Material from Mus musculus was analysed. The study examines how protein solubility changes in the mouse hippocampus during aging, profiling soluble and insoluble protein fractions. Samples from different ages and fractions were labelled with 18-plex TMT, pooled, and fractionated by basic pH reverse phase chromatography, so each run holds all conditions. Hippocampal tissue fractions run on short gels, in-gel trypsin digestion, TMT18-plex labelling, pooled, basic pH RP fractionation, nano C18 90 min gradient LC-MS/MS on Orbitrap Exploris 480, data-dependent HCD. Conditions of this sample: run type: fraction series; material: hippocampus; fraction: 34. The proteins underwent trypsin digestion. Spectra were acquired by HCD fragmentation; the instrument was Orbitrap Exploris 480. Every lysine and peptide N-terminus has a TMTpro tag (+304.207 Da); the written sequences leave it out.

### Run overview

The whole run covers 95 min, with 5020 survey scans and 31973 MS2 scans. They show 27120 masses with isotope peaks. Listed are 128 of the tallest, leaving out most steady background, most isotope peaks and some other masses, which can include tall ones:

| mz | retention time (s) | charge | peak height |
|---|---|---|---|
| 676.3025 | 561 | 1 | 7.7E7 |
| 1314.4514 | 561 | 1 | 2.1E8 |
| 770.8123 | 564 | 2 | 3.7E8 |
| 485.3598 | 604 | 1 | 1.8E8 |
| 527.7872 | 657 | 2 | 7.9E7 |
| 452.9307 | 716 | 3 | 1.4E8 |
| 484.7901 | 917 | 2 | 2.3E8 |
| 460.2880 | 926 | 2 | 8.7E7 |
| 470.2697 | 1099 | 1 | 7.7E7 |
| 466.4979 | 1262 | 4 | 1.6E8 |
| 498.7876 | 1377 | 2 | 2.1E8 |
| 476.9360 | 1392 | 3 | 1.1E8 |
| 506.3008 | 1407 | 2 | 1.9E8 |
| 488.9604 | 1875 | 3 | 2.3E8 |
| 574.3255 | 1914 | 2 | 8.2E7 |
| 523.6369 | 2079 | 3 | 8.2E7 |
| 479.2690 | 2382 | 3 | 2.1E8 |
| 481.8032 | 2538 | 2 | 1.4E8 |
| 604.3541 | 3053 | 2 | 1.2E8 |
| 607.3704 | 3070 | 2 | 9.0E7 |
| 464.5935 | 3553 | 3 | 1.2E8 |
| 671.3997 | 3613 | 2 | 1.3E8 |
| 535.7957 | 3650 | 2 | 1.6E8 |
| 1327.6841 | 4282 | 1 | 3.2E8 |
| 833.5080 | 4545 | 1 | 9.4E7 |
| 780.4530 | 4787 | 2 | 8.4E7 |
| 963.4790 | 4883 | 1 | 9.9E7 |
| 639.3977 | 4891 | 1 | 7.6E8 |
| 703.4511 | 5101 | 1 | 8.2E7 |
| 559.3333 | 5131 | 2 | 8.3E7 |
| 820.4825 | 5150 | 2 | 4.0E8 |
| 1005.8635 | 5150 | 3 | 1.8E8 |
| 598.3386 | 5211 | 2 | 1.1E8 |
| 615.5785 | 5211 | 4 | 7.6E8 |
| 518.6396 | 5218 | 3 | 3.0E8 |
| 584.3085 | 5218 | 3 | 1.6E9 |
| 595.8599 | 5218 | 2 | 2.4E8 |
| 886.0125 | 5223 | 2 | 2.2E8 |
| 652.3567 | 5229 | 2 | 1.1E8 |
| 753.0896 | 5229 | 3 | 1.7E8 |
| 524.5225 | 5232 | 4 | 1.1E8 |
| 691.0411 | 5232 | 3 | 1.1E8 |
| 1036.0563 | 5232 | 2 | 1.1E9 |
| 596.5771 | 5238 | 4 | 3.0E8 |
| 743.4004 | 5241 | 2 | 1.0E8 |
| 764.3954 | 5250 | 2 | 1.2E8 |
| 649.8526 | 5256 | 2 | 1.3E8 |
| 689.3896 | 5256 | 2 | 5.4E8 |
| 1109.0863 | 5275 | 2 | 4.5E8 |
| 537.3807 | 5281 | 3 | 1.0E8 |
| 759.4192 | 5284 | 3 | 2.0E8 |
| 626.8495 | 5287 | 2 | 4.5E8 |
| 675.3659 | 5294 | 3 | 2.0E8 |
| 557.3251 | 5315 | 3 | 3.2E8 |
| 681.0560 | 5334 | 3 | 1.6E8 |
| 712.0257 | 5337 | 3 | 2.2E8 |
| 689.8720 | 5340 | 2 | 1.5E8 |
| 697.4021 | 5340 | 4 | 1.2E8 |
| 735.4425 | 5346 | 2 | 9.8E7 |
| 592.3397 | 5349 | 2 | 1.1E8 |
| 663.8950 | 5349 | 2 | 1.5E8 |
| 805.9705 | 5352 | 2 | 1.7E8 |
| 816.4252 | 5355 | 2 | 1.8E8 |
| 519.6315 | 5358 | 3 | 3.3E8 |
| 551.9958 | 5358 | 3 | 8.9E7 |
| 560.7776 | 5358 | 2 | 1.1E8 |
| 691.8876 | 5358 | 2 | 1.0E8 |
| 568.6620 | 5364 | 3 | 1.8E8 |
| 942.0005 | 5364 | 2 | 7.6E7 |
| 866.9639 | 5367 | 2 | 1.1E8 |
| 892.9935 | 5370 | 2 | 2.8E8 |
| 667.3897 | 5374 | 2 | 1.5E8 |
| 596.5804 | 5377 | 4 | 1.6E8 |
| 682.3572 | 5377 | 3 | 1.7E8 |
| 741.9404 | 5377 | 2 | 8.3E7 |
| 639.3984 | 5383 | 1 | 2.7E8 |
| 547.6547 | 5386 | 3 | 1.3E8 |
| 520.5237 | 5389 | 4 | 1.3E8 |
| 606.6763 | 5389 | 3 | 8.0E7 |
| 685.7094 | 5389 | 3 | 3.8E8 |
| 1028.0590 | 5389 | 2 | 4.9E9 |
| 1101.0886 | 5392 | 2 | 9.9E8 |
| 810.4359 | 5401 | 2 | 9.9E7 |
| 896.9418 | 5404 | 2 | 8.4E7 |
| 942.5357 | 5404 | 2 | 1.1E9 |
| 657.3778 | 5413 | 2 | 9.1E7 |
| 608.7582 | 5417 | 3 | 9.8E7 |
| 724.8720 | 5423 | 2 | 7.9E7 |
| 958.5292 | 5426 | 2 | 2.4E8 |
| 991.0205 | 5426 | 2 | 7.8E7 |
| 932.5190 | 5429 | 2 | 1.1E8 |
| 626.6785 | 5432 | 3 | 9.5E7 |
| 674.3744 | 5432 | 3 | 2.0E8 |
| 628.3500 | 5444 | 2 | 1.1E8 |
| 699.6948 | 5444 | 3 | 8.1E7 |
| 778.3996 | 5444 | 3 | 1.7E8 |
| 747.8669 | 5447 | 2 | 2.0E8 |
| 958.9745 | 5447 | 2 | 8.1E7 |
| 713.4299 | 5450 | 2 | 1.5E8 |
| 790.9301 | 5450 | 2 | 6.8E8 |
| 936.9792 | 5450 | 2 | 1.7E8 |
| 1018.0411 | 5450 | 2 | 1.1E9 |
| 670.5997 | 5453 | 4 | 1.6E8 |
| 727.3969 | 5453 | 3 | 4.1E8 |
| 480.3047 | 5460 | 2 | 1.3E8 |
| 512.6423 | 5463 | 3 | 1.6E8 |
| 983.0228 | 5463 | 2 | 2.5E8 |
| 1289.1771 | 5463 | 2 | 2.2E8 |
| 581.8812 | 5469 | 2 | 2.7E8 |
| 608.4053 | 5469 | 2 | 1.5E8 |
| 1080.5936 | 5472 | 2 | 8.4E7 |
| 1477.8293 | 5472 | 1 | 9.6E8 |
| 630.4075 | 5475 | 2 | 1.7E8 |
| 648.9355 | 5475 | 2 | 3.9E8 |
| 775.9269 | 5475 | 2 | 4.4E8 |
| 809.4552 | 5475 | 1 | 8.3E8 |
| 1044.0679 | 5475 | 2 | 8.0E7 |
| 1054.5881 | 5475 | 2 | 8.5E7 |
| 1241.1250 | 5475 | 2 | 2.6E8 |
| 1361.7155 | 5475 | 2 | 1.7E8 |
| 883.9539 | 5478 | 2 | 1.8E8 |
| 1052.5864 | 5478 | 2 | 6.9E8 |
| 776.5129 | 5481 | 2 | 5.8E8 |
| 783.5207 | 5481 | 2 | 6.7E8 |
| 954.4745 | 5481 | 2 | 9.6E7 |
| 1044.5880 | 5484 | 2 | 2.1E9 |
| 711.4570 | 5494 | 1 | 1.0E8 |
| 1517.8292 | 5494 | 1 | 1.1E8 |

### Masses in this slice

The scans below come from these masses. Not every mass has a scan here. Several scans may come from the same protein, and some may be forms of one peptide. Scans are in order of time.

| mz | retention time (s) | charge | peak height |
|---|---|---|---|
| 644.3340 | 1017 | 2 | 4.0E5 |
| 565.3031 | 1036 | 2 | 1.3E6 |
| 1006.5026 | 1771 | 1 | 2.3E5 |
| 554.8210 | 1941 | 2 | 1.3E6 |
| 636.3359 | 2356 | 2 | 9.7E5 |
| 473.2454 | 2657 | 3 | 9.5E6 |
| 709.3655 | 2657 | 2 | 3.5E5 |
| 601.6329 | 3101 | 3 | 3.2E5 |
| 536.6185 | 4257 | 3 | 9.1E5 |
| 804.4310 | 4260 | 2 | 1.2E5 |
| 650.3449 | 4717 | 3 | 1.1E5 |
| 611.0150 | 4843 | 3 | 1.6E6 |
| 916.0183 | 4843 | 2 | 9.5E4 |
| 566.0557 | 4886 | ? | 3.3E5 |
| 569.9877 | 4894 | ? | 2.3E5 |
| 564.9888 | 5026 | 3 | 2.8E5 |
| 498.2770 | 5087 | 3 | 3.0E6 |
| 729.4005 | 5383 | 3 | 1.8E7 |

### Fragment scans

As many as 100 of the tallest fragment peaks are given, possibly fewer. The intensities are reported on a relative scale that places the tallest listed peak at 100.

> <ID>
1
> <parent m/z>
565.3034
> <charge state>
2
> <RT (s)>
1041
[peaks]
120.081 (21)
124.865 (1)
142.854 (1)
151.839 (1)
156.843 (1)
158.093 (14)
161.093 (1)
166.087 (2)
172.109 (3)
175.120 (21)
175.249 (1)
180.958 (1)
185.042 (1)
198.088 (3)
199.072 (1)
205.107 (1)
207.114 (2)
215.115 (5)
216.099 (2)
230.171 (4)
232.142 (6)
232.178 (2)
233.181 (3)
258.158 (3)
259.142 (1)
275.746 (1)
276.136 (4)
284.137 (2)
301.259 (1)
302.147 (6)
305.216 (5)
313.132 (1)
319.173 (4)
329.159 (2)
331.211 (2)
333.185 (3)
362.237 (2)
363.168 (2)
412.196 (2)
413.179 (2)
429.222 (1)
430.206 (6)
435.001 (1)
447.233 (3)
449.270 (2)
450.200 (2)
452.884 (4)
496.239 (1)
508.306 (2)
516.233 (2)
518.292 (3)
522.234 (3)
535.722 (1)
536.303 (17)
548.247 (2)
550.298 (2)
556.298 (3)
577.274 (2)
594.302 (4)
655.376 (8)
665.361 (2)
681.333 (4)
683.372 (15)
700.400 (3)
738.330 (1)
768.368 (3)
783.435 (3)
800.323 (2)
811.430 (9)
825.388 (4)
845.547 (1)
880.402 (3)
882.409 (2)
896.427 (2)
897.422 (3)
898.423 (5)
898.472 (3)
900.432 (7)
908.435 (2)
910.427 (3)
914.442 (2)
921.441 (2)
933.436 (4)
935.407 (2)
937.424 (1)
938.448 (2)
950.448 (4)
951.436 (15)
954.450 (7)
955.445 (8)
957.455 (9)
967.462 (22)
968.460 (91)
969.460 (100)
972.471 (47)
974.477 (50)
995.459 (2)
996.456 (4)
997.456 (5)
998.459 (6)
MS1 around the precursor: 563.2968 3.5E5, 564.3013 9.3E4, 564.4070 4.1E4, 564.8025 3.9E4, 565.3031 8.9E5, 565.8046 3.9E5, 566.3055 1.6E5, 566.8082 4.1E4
Potential peptides:
- GSSFQSGR [0.99]
From: Exocyst complex component 2 (Exoc2, Q9D4H1)
Annotation: 175.120 [y1+]; 232.142 [y2+]; 319.173 [y3+]; 447.233 [y4+]; 594.302 [y5+]; 681.333 [y6+]; 768.368 [y7+]; 362.237 [b1+]; 449.270 [b2+]; 536.303 [b3+]; 683.372 [b4+]; 811.430 [b5+]; 158.093 [y1-NH3+]; 215.115 [y2-NH3+]; 302.147 [y3-NH3+]; 429.222 [y4-H2O+]; 430.206 [y4-NH3+]; 577.274 [y5-NH3+]; 518.292 [b3-H2O+]; 665.361 [b4-H2O+]; 508.306 [a3+]; 655.376 [a4+]; 783.435 [a5+]; 556.298 [p-H2O++]; 363.168 [internal SFQ]; 450.200 [internal SSFQ]; 120.081 [imm(F)]; 305.216 [cleaved tag]

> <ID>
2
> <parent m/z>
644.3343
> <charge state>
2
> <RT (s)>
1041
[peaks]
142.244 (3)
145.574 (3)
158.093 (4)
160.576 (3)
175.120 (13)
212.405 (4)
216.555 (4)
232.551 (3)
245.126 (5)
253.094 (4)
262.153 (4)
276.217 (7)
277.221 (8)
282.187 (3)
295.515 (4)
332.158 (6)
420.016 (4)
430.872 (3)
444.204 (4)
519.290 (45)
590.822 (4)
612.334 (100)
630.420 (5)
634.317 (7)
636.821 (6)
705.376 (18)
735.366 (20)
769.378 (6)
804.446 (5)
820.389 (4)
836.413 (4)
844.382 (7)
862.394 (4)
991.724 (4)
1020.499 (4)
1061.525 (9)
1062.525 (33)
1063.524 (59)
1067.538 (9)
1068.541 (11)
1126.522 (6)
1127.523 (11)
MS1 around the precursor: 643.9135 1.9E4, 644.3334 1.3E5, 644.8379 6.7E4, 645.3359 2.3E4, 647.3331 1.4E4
Potential peptides:
- M[+15.9949]TTDVASSR [0.99]
From: Liprin-alpha-2 (Ppfia2, Q8BSS9)
Annotation: 175.120 [y1+]; 262.153 [y2+]; 519.290 [y5+]; 634.317 [y6+]; 735.366 [y7+]; 836.413 [y8+]; 769.378 [b4+]; 158.093 [y1-NH3+]; 245.126 [y2-NH3+]; 332.158 [y3-NH3+]; 705.376 [b4-CH4SO+]; 804.446 [b5-CH4SO+]; 612.334 [p-CH4SO++]

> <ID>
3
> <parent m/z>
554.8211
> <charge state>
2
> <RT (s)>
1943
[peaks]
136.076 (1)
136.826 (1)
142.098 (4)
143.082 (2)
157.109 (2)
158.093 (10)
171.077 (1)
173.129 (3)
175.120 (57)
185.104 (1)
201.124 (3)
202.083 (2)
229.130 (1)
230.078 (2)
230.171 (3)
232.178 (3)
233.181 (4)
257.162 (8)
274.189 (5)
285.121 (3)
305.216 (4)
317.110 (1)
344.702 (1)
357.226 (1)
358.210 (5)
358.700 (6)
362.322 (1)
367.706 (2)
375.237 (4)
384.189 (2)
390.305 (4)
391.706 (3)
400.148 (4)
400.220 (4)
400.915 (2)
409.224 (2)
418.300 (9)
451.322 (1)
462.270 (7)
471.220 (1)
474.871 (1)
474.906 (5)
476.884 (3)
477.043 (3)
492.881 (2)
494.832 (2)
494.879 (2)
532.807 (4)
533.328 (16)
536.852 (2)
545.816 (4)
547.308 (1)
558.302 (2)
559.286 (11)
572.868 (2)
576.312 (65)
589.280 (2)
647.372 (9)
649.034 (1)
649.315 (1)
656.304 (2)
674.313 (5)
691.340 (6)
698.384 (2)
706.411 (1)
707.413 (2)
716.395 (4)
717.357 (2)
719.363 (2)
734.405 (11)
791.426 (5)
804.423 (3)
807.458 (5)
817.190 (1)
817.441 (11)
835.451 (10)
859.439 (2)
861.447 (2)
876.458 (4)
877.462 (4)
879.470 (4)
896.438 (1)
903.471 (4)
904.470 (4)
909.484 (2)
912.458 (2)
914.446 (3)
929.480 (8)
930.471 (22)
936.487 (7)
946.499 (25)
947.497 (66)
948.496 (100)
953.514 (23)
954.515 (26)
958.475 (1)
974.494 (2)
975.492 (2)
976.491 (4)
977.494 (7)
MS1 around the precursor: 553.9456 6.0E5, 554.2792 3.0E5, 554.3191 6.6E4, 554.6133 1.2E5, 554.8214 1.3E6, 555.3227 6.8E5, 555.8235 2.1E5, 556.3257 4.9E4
Potential peptides:
- LDNSTVR [0.99]
From: Liprin-alpha-2 (Ppfia2, Q8BSS9)
Annotation: 175.120 [y1+]; 274.189 [y2+]; 375.237 [y3+]; 462.270 [y4+]; 576.312 [y5+]; 691.340 [y6+]; 418.300 [b1+]; 533.328 [b2+]; 647.372 [b3+]; 734.405 [b4+]; 835.451 [b5+]; 157.109 [y1-H2O+]; 158.093 [y1-NH3+]; 257.162 [y2-NH3+]; 357.226 [y3-H2O+]; 358.210 [y3-NH3+]; 558.302 [y5-H2O+]; 559.286 [y5-NH3+]; 674.313 [y6-NH3+]; 716.395 [b4-H2O+]; 817.441 [b5-H2O+]; 390.305 [a1+]; 706.411 [a4+]; 807.458 [a5+]; 545.816 [p-H2O++]; 317.110 [internal DNS]; 305.216 [cleaved tag]

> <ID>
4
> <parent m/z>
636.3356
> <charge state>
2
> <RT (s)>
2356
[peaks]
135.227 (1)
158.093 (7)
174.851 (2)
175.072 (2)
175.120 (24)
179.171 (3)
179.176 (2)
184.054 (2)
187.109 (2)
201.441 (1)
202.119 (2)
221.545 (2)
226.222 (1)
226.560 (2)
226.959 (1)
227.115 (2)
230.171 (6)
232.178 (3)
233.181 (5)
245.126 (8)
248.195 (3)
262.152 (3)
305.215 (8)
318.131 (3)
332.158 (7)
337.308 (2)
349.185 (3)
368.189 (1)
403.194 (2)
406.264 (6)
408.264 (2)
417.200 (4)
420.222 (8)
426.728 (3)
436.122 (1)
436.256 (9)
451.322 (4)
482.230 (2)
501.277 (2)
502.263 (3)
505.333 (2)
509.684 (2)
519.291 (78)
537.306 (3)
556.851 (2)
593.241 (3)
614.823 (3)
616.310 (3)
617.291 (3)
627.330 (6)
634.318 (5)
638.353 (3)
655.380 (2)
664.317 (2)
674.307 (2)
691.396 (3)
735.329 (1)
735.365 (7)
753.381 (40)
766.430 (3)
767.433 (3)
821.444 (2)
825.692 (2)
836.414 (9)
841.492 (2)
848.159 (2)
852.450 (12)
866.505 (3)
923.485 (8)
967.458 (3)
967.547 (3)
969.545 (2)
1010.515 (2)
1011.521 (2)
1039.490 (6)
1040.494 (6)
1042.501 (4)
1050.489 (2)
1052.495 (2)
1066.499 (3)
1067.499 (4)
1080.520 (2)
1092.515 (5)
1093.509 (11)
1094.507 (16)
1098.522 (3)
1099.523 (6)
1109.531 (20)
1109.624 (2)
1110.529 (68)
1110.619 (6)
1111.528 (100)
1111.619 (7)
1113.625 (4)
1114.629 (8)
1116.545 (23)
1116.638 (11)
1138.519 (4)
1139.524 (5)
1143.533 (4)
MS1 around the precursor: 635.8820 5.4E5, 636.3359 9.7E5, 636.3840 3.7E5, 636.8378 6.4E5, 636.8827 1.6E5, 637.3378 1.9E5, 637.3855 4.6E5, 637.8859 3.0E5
Against scan 2, this peptide measures about 16.00 Da lighter. The peaks in common include scan 2's y1+, y2+, y5+, y6+, y7+ and y8+. Moved by the same mass: scan 2's b4+ to 753.381.
Potential peptides:
- MTTDVASSR [0.99]
From: Liprin-alpha-2 (Ppfia2, Q8BSS9)
Annotation: 175.120 [y1+]; 262.152 [y2+]; 349.185 [y3+]; 420.222 [y4+]; 519.291 [y5+]; 634.318 [y6+]; 735.365 [y7+]; 368.189 [y7++]; 836.414 [y8+]; 436.256 [b1+]; 537.306 [b2+]; 638.353 [b3+]; 753.381 [b4+]; 852.450 [b5+]; 923.485 [b6+]; 1010.515 [b7+]; 158.093 [y1-NH3+]; 245.126 [y2-NH3+]; 332.158 [y3-NH3+]; 403.194 [y4-NH3+]; 501.277 [y5-H2O+]; 502.263 [y5-NH3+]; 616.310 [y6-H2O+]; 617.291 [y6-NH3+]; 408.264 [a1+]; 627.330 [p-H2O++]; 318.131 [internal TTD]; 417.200 [internal TTDV]; 305.215 [cleaved tag]; 1011.521 [b7+ 13C]

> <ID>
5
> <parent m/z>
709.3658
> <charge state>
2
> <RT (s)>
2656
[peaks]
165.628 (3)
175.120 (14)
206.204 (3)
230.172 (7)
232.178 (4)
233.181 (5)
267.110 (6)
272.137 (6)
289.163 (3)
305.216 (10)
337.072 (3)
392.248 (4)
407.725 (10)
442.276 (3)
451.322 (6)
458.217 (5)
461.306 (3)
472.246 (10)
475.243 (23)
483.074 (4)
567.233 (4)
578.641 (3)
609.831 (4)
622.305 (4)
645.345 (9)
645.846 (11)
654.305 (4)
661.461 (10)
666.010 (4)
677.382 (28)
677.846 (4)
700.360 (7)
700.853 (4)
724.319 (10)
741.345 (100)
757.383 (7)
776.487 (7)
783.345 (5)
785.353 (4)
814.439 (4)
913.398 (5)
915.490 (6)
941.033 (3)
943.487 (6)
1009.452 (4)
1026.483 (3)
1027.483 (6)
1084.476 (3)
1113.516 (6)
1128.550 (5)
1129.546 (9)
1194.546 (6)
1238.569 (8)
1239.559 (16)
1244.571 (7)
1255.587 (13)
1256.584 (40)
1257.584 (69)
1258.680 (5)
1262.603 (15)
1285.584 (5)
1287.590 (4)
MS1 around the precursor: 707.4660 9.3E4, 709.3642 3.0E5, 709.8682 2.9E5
Potential peptides:
- SLGDHEWNR [0.99]
From: Liprin-alpha-2 (Ppfia2, Q8BSS9)
Annotation: 175.120 [y1+]; 289.163 [y2+]; 475.243 [y3+]; 741.345 [y5+]; 913.398 [y7+]; 1026.483 [y8+]; 392.248 [b1+]; 677.382 [b4+]; 814.439 [b5+]; 407.725 [b5++]; 943.487 [b6+]; 472.246 [b6++]; 622.305 [b8++]; 272.137 [y2-NH3+]; 458.217 [y3-NH3+]; 724.319 [y5-NH3+]; 1009.452 [y8-NH3+]; 915.490 [a6+]; 700.360 [p-H2O++]; 700.853 [p-NH3++]; 267.110 [internal HE]; 567.233 [internal HEWN]; 305.216 [cleaved tag]

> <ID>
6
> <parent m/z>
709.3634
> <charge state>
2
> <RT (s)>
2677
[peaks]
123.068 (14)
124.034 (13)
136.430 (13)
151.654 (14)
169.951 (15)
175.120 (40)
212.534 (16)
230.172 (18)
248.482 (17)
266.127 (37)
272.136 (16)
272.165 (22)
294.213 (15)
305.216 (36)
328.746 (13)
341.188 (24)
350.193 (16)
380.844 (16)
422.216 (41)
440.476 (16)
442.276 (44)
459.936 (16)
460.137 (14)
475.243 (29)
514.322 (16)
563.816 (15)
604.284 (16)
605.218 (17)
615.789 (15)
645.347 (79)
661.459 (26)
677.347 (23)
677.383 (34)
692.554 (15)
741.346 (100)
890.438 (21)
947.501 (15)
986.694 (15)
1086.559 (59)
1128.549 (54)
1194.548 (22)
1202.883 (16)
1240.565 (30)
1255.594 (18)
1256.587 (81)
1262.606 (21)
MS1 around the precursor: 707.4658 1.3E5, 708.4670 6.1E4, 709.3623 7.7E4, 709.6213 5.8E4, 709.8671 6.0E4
Same precursor as scan 5 and at about the same time. The peaks in common include that scan's b4+, y1+, y3+ and y5+.
Potential peptides:
- SLGDHEWNR [0.95]
From: Liprin-alpha-2 (Ppfia2, Q8BSS9)
Annotation: 175.120 [y1+]; 475.243 [y3+]; 604.284 [y4+]; 741.346 [y5+]; 677.383 [b4+]; 272.136 [y2-NH3+]; 305.216 [cleaved tag]

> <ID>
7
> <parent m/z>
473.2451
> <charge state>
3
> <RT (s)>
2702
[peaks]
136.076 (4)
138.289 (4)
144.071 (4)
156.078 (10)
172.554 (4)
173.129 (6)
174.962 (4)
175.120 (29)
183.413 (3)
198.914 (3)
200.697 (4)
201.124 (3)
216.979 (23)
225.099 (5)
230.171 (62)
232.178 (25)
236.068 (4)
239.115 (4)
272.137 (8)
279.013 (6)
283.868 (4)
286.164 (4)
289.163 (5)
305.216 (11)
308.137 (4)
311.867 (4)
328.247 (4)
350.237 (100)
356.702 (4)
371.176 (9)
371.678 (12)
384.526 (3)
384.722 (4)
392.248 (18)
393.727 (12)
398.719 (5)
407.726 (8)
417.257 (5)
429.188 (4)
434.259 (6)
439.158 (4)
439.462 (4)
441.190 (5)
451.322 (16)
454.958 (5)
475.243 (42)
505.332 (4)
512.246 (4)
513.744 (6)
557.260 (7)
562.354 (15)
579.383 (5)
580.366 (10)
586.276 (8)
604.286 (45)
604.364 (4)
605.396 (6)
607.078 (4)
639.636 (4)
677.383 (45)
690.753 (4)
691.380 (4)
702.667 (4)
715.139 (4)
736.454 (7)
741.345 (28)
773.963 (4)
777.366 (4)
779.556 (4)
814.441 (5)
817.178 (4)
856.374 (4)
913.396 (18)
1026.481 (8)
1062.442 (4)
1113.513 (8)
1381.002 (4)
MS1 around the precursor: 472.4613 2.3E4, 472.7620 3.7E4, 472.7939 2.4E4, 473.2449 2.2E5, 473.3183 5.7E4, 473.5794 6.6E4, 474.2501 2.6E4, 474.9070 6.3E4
The same neutral mass as scan 6, at another charge and at about the same time. Shared peaks include scan 6's b4+, y1+, y3+, y4+ and y5+.
Potential peptides:
- SLGDHEWNR [0.99]
From: Liprin-alpha-2 (Ppfia2, Q8BSS9)
Annotation: 175.120 [y1+]; 289.163 [y2+]; 475.243 [y3+]; 604.286 [y4+]; 741.345 [y5+]; 371.176 [y5++]; 856.374 [y6+]; 913.396 [y7+]; 1026.481 [y8+]; 513.744 [y8++]; 392.248 [b1+]; 505.332 [b2+]; 562.354 [b3+]; 677.383 [b4+]; 814.441 [b5+]; 407.726 [b5++]; 272.137 [y2-NH3+]; 586.276 [y4-H2O+]; 398.719 [b5-H2O++]; 439.158 [internal GDHE]; 305.216 [cleaved tag]

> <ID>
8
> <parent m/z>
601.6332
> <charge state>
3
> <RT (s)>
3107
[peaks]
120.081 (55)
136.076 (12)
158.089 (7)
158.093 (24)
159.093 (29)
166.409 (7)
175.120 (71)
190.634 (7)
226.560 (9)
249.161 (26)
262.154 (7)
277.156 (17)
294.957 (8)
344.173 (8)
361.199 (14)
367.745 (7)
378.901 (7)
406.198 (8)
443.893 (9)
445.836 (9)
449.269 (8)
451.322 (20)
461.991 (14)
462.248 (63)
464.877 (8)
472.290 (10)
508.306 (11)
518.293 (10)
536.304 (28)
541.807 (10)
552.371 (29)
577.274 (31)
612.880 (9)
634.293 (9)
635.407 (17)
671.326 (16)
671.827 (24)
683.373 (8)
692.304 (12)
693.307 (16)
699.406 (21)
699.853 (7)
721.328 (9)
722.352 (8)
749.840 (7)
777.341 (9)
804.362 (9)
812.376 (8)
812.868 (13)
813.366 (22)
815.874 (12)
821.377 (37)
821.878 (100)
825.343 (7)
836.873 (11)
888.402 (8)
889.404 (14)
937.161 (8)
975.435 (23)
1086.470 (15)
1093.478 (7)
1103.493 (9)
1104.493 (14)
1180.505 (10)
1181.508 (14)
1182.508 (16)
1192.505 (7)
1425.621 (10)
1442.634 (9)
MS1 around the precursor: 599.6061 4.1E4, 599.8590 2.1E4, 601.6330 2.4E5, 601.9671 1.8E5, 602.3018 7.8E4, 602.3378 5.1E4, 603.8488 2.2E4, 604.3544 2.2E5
Against scan 1, this peptide measures about 673.29 Da heavier. Shared peaks include that scan's b2+, b3+, b4+ and y1+.
Potential peptides:
- GSSFQSGRDDTWR [0.99]
From: Exocyst complex component 2 (Exoc2, Q9D4H1)
Annotation: 175.120 [y1+]; 361.199 [y2+]; 462.248 [y3+]; 577.274 [y4+]; 692.304 [y5+]; 634.293 [y10++]; 721.328 [y12++]; 449.269 [b2+]; 536.304 [b3+]; 683.373 [b4+]; 671.326 [b10++]; 158.093 [y1-NH3+]; 344.173 [y2-NH3+]; 888.402 [y7-NH3+]; 975.435 [y8-NH3+]; 1103.493 [y9-NH3+]; 518.293 [b3-H2O+]; 508.306 [a3+]; 120.081 [imm(F)]; 159.093 [imm(W)]; 671.827 [b10++ 13C]

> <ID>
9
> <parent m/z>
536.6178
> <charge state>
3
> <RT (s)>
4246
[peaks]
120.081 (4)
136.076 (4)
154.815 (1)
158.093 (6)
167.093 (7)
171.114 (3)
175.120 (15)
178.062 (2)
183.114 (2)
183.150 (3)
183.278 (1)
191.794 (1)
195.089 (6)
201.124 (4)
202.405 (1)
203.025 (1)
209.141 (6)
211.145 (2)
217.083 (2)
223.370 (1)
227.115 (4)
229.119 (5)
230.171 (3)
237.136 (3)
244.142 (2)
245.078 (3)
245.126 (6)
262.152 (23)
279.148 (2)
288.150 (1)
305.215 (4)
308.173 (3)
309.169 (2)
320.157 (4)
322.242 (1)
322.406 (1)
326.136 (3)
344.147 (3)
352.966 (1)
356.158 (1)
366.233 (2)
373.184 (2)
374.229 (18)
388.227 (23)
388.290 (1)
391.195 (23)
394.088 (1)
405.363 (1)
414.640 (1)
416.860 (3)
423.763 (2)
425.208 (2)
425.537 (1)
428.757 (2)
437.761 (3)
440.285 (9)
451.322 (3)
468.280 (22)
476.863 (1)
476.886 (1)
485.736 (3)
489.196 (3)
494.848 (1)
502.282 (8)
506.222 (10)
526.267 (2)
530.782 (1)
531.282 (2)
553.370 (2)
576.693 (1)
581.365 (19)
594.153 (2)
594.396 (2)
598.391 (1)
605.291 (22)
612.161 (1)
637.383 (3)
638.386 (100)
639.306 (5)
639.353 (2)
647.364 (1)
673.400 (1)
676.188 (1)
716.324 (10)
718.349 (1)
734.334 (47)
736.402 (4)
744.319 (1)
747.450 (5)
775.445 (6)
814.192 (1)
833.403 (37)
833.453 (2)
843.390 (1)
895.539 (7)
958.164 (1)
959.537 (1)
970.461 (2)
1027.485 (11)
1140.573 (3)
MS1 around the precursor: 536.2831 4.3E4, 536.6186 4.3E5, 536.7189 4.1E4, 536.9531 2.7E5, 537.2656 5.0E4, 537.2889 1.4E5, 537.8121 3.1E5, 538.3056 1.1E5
Potential peptides:
- YLGHVEVDESR [0.99]
From: Protein numb homolog (Numb, Q9QZS3)
Annotation: 175.120 [y1+]; 262.152 [y2+]; 391.195 [y3+]; 506.222 [y4+]; 605.291 [y5+]; 734.334 [y6+]; 833.403 [y7+]; 970.461 [y8+]; 485.736 [y8++]; 1027.485 [y9+]; 1140.573 [y10+]; 468.280 [b1+]; 581.365 [b2+]; 638.386 [b3+]; 775.445 [b4+]; 388.227 [b4++]; 437.761 [b5++]; 502.282 [b6++]; 158.093 [y1-NH3+]; 244.142 [y2-H2O+]; 245.126 [y2-NH3+]; 373.184 [y3-H2O+]; 489.196 [y4-NH3+]; 716.324 [y6-H2O+]; 428.757 [b5-H2O++]; 440.285 [a1+]; 553.370 [a2+]; 747.450 [a4+]; 167.093 [internal GH-CO]; 171.114 [internal LG]; 195.089 [internal GH]; 201.124 [internal VE-CO]; 209.141 [internal HV-CO]; 217.083 [internal ES]; 229.119 [internal VE]; 237.136 [internal HV]; 245.078 [internal DE]; 308.173 [internal LGH]; 326.136 [internal EVD-H2O]; 344.147 [internal EVD]; 136.076 [imm(Y)]; 305.215 [cleaved tag]

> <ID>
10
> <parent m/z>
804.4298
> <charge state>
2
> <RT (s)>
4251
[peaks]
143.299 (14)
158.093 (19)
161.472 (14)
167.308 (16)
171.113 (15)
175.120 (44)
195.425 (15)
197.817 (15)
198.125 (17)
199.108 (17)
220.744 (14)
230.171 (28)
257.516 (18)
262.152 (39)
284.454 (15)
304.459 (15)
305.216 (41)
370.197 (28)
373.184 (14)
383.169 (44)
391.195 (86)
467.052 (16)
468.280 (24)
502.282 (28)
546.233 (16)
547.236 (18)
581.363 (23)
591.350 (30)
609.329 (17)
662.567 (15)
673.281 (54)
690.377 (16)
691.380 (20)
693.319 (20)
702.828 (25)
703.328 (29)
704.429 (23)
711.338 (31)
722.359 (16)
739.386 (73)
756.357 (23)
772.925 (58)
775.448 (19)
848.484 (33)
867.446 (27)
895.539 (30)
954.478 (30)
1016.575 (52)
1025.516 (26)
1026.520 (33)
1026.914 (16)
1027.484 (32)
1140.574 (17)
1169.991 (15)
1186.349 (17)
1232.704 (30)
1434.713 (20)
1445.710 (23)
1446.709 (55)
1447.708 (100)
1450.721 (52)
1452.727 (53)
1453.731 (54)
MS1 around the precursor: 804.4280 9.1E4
The same neutral mass as scan 9, at another charge and at about the same time. Recurring here: scan 9's b2+, b4+, b6++, y1+, y2+, y3+, y9+ and y10+.
Potential peptides:
- YLGHVEVDESR [0.90]
From: Protein numb homolog (Numb, Q9QZS3)
Annotation: 175.120 [y1+]; 262.152 [y2+]; 391.195 [y3+]; 1027.484 [y9+]; 1140.574 [y10+]; 468.280 [b1+]; 581.363 [b2+]; 775.448 [b4+]; 502.282 [b6++]; 609.329 [b8++]; 158.093 [y1-NH3+]; 373.184 [y3-H2O+]; 305.216 [cleaved tag]

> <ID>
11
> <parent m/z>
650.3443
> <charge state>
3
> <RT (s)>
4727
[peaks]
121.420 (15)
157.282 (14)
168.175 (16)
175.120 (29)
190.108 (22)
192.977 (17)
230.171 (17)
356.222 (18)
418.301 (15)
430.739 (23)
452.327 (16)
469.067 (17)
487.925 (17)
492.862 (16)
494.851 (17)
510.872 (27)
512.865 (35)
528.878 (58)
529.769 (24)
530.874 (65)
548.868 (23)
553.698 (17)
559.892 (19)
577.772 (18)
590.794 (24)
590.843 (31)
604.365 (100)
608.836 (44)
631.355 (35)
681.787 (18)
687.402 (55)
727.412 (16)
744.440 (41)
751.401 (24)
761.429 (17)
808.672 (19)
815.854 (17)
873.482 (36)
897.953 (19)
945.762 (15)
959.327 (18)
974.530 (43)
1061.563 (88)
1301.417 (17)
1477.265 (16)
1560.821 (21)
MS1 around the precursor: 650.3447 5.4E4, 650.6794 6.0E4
Potential peptides:
- LADM[+15.9949]HSTEISLQQR [0.99]
From: Nuclear pore complex protein Nup155 (Nup155, Q99P88)
Annotation: 175.120 [y1+]; 631.355 [y5+]; 744.440 [y6+]; 873.482 [y7+]; 974.530 [y8+]; 1061.563 [y9+]; 418.301 [b1+]; 604.365 [b3+]; 751.401 [b4+]; 727.412 [y6-NH3+]; 687.402 [b4-CH4SO+]; 529.769 [b7-H2O++]

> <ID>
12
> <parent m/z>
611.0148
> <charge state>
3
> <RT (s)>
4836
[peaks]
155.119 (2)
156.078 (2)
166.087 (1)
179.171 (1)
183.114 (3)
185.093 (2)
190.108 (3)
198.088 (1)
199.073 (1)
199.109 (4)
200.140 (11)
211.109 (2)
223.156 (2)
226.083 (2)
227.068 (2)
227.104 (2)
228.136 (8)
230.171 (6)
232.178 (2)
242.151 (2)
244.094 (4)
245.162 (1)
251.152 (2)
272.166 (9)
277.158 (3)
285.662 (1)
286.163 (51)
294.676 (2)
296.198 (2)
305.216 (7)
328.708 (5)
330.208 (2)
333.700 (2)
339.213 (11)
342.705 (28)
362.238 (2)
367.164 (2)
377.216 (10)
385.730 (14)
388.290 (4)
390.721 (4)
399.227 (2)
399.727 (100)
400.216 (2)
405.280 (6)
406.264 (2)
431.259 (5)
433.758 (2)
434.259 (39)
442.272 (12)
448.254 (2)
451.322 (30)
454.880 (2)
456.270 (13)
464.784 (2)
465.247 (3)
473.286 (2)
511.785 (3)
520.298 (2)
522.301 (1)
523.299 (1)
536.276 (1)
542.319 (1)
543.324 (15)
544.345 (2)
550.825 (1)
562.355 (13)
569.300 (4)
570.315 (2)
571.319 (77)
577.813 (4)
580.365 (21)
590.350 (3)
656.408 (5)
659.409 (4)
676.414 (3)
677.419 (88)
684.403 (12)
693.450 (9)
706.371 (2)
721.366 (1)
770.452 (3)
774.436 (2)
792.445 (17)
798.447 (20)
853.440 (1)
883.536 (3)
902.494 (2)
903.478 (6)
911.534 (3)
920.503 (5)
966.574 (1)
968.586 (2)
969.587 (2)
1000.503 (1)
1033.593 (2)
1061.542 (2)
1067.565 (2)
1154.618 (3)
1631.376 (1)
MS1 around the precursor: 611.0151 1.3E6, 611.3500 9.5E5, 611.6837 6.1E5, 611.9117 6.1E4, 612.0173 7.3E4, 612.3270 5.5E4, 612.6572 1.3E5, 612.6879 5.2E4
Potential peptides:
- EHLNIQDPEK [0.99]
From: Spermatogenesis-defective protein 39 homolog (Vipas39, Q8BGQ1)
Annotation: 451.322 [y1+]; 580.365 [y2+]; 677.419 [y3+]; 339.213 [y3++]; 792.445 [y4+]; 920.503 [y5+]; 1033.593 [y6+]; 434.259 [b1+]; 571.319 [b2+]; 286.163 [b2++]; 684.403 [b3+]; 342.705 [b3++]; 798.447 [b4+]; 399.727 [b4++]; 911.534 [b5+]; 456.270 [b5++]; 520.298 [b6++]; 1154.618 [b7+]; 577.813 [b7++]; 562.355 [y2-H2O+]; 659.409 [y3-H2O+]; 330.208 [y3-H2O++]; 774.436 [y4-H2O+]; 902.494 [y5-H2O+]; 903.478 [y5-NH3+]; 277.158 [b2-H2O++]; 333.700 [b3-H2O++]; 390.721 [b4-H2O++]; 511.785 [b6-NH3++]; 569.300 [b7-NH3++]; 406.264 [a1+]; 543.324 [a2+]; 656.408 [a3+]; 770.452 [a4+]; 883.536 [a5+]; 199.109 [internal PE-CO]; 200.140 [internal LN-CO]; 223.156 [internal HL-CO]; 227.104 [internal PE]; 228.136 [internal LN]; 242.151 [internal IQ]; 244.094 [internal QD]; 251.152 [internal HL]; 305.216 [cleaved tag]

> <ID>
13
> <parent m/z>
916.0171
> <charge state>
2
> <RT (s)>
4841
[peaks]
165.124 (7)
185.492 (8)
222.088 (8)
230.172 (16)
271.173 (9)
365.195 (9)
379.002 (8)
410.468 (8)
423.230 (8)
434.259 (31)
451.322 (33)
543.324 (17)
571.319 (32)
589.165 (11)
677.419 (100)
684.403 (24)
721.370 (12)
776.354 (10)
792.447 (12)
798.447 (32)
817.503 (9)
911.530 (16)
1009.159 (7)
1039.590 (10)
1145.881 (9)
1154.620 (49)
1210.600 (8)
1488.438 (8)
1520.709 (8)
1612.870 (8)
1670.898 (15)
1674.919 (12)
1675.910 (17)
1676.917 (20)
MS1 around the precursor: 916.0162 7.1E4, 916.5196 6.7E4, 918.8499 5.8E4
The same neutral mass as scan 12, in a different charge state and at about the same time. The peaks in common include scan 12's b2+, b3+, b4+, b5+, b7+, y1+, y3+ and y4+.
Potential peptides:
- EHLNIQDPEK [0.99]
From: Spermatogenesis-defective protein 39 homolog (Vipas39, Q8BGQ1)
Annotation: 451.322 [y1+]; 677.419 [y3+]; 792.447 [y4+]; 434.259 [b1+]; 571.319 [b2+]; 684.403 [b3+]; 798.447 [b4+]; 911.530 [b5+]; 1039.590 [b6+]; 1154.620 [b7+]; 543.324 [a2+]; 365.195 [internal HLN]

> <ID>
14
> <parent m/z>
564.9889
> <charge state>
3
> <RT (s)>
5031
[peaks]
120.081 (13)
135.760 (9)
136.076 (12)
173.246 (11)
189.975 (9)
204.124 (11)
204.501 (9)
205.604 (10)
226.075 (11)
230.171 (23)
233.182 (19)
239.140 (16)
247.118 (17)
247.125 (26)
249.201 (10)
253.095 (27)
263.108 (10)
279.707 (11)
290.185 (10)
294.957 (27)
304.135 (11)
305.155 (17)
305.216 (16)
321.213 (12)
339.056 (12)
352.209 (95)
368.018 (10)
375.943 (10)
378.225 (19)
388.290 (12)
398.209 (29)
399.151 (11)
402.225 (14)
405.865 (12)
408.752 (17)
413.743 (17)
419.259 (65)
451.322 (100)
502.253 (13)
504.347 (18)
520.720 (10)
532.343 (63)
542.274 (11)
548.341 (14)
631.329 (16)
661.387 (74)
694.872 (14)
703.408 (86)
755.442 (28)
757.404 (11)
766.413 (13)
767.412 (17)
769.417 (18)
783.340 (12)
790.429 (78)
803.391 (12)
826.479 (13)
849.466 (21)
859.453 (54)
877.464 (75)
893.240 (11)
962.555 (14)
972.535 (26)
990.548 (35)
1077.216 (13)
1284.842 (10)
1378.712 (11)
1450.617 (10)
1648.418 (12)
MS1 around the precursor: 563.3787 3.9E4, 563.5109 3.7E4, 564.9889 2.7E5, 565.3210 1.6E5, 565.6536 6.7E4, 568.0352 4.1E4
Potential peptides:
- NLEESLHDK [0.99]
From: Liprin-alpha-2 (Ppfia2, Q8BSS9)
Annotation: 451.322 [y1+]; 703.408 [y3+]; 352.209 [y3++]; 408.752 [y4++]; 419.259 [b1+]; 532.343 [b2+]; 661.387 [b3+]; 790.429 [b4+]; 877.464 [b5+]; 990.548 [b6+]; 548.341 [y2-H2O+]; 859.453 [b5-H2O+]; 972.535 [b6-H2O+]; 504.347 [a2+]; 849.466 [a5+]; 962.555 [a6+]; 253.095 [internal HD]; 305.216 [cleaved tag]

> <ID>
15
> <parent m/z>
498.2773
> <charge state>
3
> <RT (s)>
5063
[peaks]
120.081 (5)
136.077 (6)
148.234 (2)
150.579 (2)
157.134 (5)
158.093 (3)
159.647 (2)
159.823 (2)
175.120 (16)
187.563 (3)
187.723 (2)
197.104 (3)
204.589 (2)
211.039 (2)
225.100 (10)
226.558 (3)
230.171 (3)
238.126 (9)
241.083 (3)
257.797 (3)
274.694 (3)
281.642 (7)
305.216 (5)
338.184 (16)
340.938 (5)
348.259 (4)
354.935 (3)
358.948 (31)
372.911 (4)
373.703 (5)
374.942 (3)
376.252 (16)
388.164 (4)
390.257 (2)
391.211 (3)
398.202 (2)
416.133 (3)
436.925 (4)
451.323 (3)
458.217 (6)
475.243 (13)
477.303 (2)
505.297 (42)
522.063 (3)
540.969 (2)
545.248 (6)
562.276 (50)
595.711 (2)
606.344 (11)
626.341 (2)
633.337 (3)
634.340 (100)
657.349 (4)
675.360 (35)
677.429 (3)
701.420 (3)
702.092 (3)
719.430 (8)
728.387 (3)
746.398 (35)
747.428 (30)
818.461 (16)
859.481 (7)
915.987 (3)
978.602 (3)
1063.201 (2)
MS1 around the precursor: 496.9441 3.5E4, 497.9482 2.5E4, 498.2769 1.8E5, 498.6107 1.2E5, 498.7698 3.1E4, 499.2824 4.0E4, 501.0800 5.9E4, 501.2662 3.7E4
Potential peptides:
- AEELALSHYR [0.99]
From: Spermatogenesis-defective protein 39 homolog (Vipas39, Q8BGQ1)
Annotation: 175.120 [y1+]; 338.184 [y2+]; 475.243 [y3+]; 238.126 [y3++]; 562.276 [y4+]; 281.642 [y4++]; 675.360 [y5+]; 746.398 [y6+]; 373.703 [y6++]; 859.481 [y7+]; 376.252 [b1+]; 505.297 [b2+]; 634.340 [b3+]; 747.428 [b4+]; 818.461 [b5+]; 158.093 [y1-NH3+]; 458.217 [y3-NH3+]; 545.248 [y4-NH3+]; 657.349 [y5-H2O+]; 728.387 [y6-H2O+]; 348.259 [a1+]; 477.303 [a2+]; 606.344 [a3+]; 719.430 [a4+]; 197.104 [internal SH-CO]; 225.100 [internal SH]; 388.164 [internal SHY]; 136.077 [imm(Y)]; 305.216 [cleaved tag]

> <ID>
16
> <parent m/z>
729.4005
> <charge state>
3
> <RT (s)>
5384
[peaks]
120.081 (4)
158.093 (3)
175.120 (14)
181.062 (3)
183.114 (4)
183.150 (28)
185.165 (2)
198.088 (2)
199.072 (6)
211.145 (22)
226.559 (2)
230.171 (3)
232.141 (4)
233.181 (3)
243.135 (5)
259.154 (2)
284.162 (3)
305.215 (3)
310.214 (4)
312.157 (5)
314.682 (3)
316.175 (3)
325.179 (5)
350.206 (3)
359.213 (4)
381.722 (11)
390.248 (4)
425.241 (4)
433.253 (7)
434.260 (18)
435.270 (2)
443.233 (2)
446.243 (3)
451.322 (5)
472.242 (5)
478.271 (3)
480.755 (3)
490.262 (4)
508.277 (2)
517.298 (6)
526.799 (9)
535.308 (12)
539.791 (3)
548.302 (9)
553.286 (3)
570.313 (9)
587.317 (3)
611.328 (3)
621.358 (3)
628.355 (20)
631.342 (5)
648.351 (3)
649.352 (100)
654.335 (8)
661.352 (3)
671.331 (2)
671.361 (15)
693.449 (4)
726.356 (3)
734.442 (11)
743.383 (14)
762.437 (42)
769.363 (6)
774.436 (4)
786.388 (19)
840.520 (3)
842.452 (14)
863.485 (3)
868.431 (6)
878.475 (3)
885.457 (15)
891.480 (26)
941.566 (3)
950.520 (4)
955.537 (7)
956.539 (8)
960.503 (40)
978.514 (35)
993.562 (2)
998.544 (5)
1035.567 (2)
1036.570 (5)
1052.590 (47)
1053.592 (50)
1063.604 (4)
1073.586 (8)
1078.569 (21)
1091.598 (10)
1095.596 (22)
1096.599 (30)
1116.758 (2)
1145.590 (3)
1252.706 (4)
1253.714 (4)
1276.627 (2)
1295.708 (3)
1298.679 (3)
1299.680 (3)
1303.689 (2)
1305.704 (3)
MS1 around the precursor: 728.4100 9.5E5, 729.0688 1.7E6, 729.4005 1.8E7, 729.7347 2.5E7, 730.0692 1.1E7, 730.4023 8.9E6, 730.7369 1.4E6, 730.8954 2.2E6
Potential peptides: no confident match

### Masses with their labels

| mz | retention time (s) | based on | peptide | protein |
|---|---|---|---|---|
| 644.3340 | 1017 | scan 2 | M[+15.9949]TTDVASSR | Ppfia2 |
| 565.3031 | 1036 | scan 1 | GSSFQSGR | Exoc2 |
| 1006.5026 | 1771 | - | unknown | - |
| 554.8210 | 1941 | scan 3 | LDNSTVR | Ppfia2 |
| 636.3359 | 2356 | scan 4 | MTTDVASSR | Ppfia2 |
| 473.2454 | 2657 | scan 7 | SLGDHEWNR | Ppfia2 |
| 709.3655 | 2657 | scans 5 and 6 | SLGDHEWNR | Ppfia2 |
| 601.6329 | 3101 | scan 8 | GSSFQSGRDDTWR | Exoc2 |
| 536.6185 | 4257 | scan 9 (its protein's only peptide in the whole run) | YLGHVEVDESR | Numb (rests on one peptide) |
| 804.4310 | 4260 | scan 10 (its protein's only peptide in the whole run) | YLGHVEVDESR | Numb (rests on one peptide) |
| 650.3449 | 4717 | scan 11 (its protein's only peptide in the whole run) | LADM[+15.9949]HSTEISLQQR | Nup155 (rests on one peptide) |
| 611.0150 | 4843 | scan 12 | EHLNIQDPEK | Vipas39 |
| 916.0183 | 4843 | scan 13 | EHLNIQDPEK | Vipas39 |
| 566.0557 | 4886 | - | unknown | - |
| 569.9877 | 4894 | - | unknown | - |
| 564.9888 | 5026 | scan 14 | NLEESLHDK | Ppfia2 |
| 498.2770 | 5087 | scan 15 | AEELALSHYR | Vipas39 |
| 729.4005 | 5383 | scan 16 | unknown | - |

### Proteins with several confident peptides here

- Scans 1 and 8: 2 peptides of Exocyst complex component 2 (Exoc2, Q9D4H1). These scans cover residues 430-442 of its 924 residues.
- Scans 2, 3, 4, 5, 6, 7 and 14: 4 peptides of Liprin-alpha-2 (Ppfia2, Q8BSS9). These scans cover residues 507-515, 594-602, 1235-1243 and 1247-1253 of its 1257 residues.
- Scans 12, 13 and 15: 2 peptides of Spermatogenesis-defective protein 39 homolog (Vipas39, Q8BGQ1). These scans cover residues 248-267 of its 491 residues.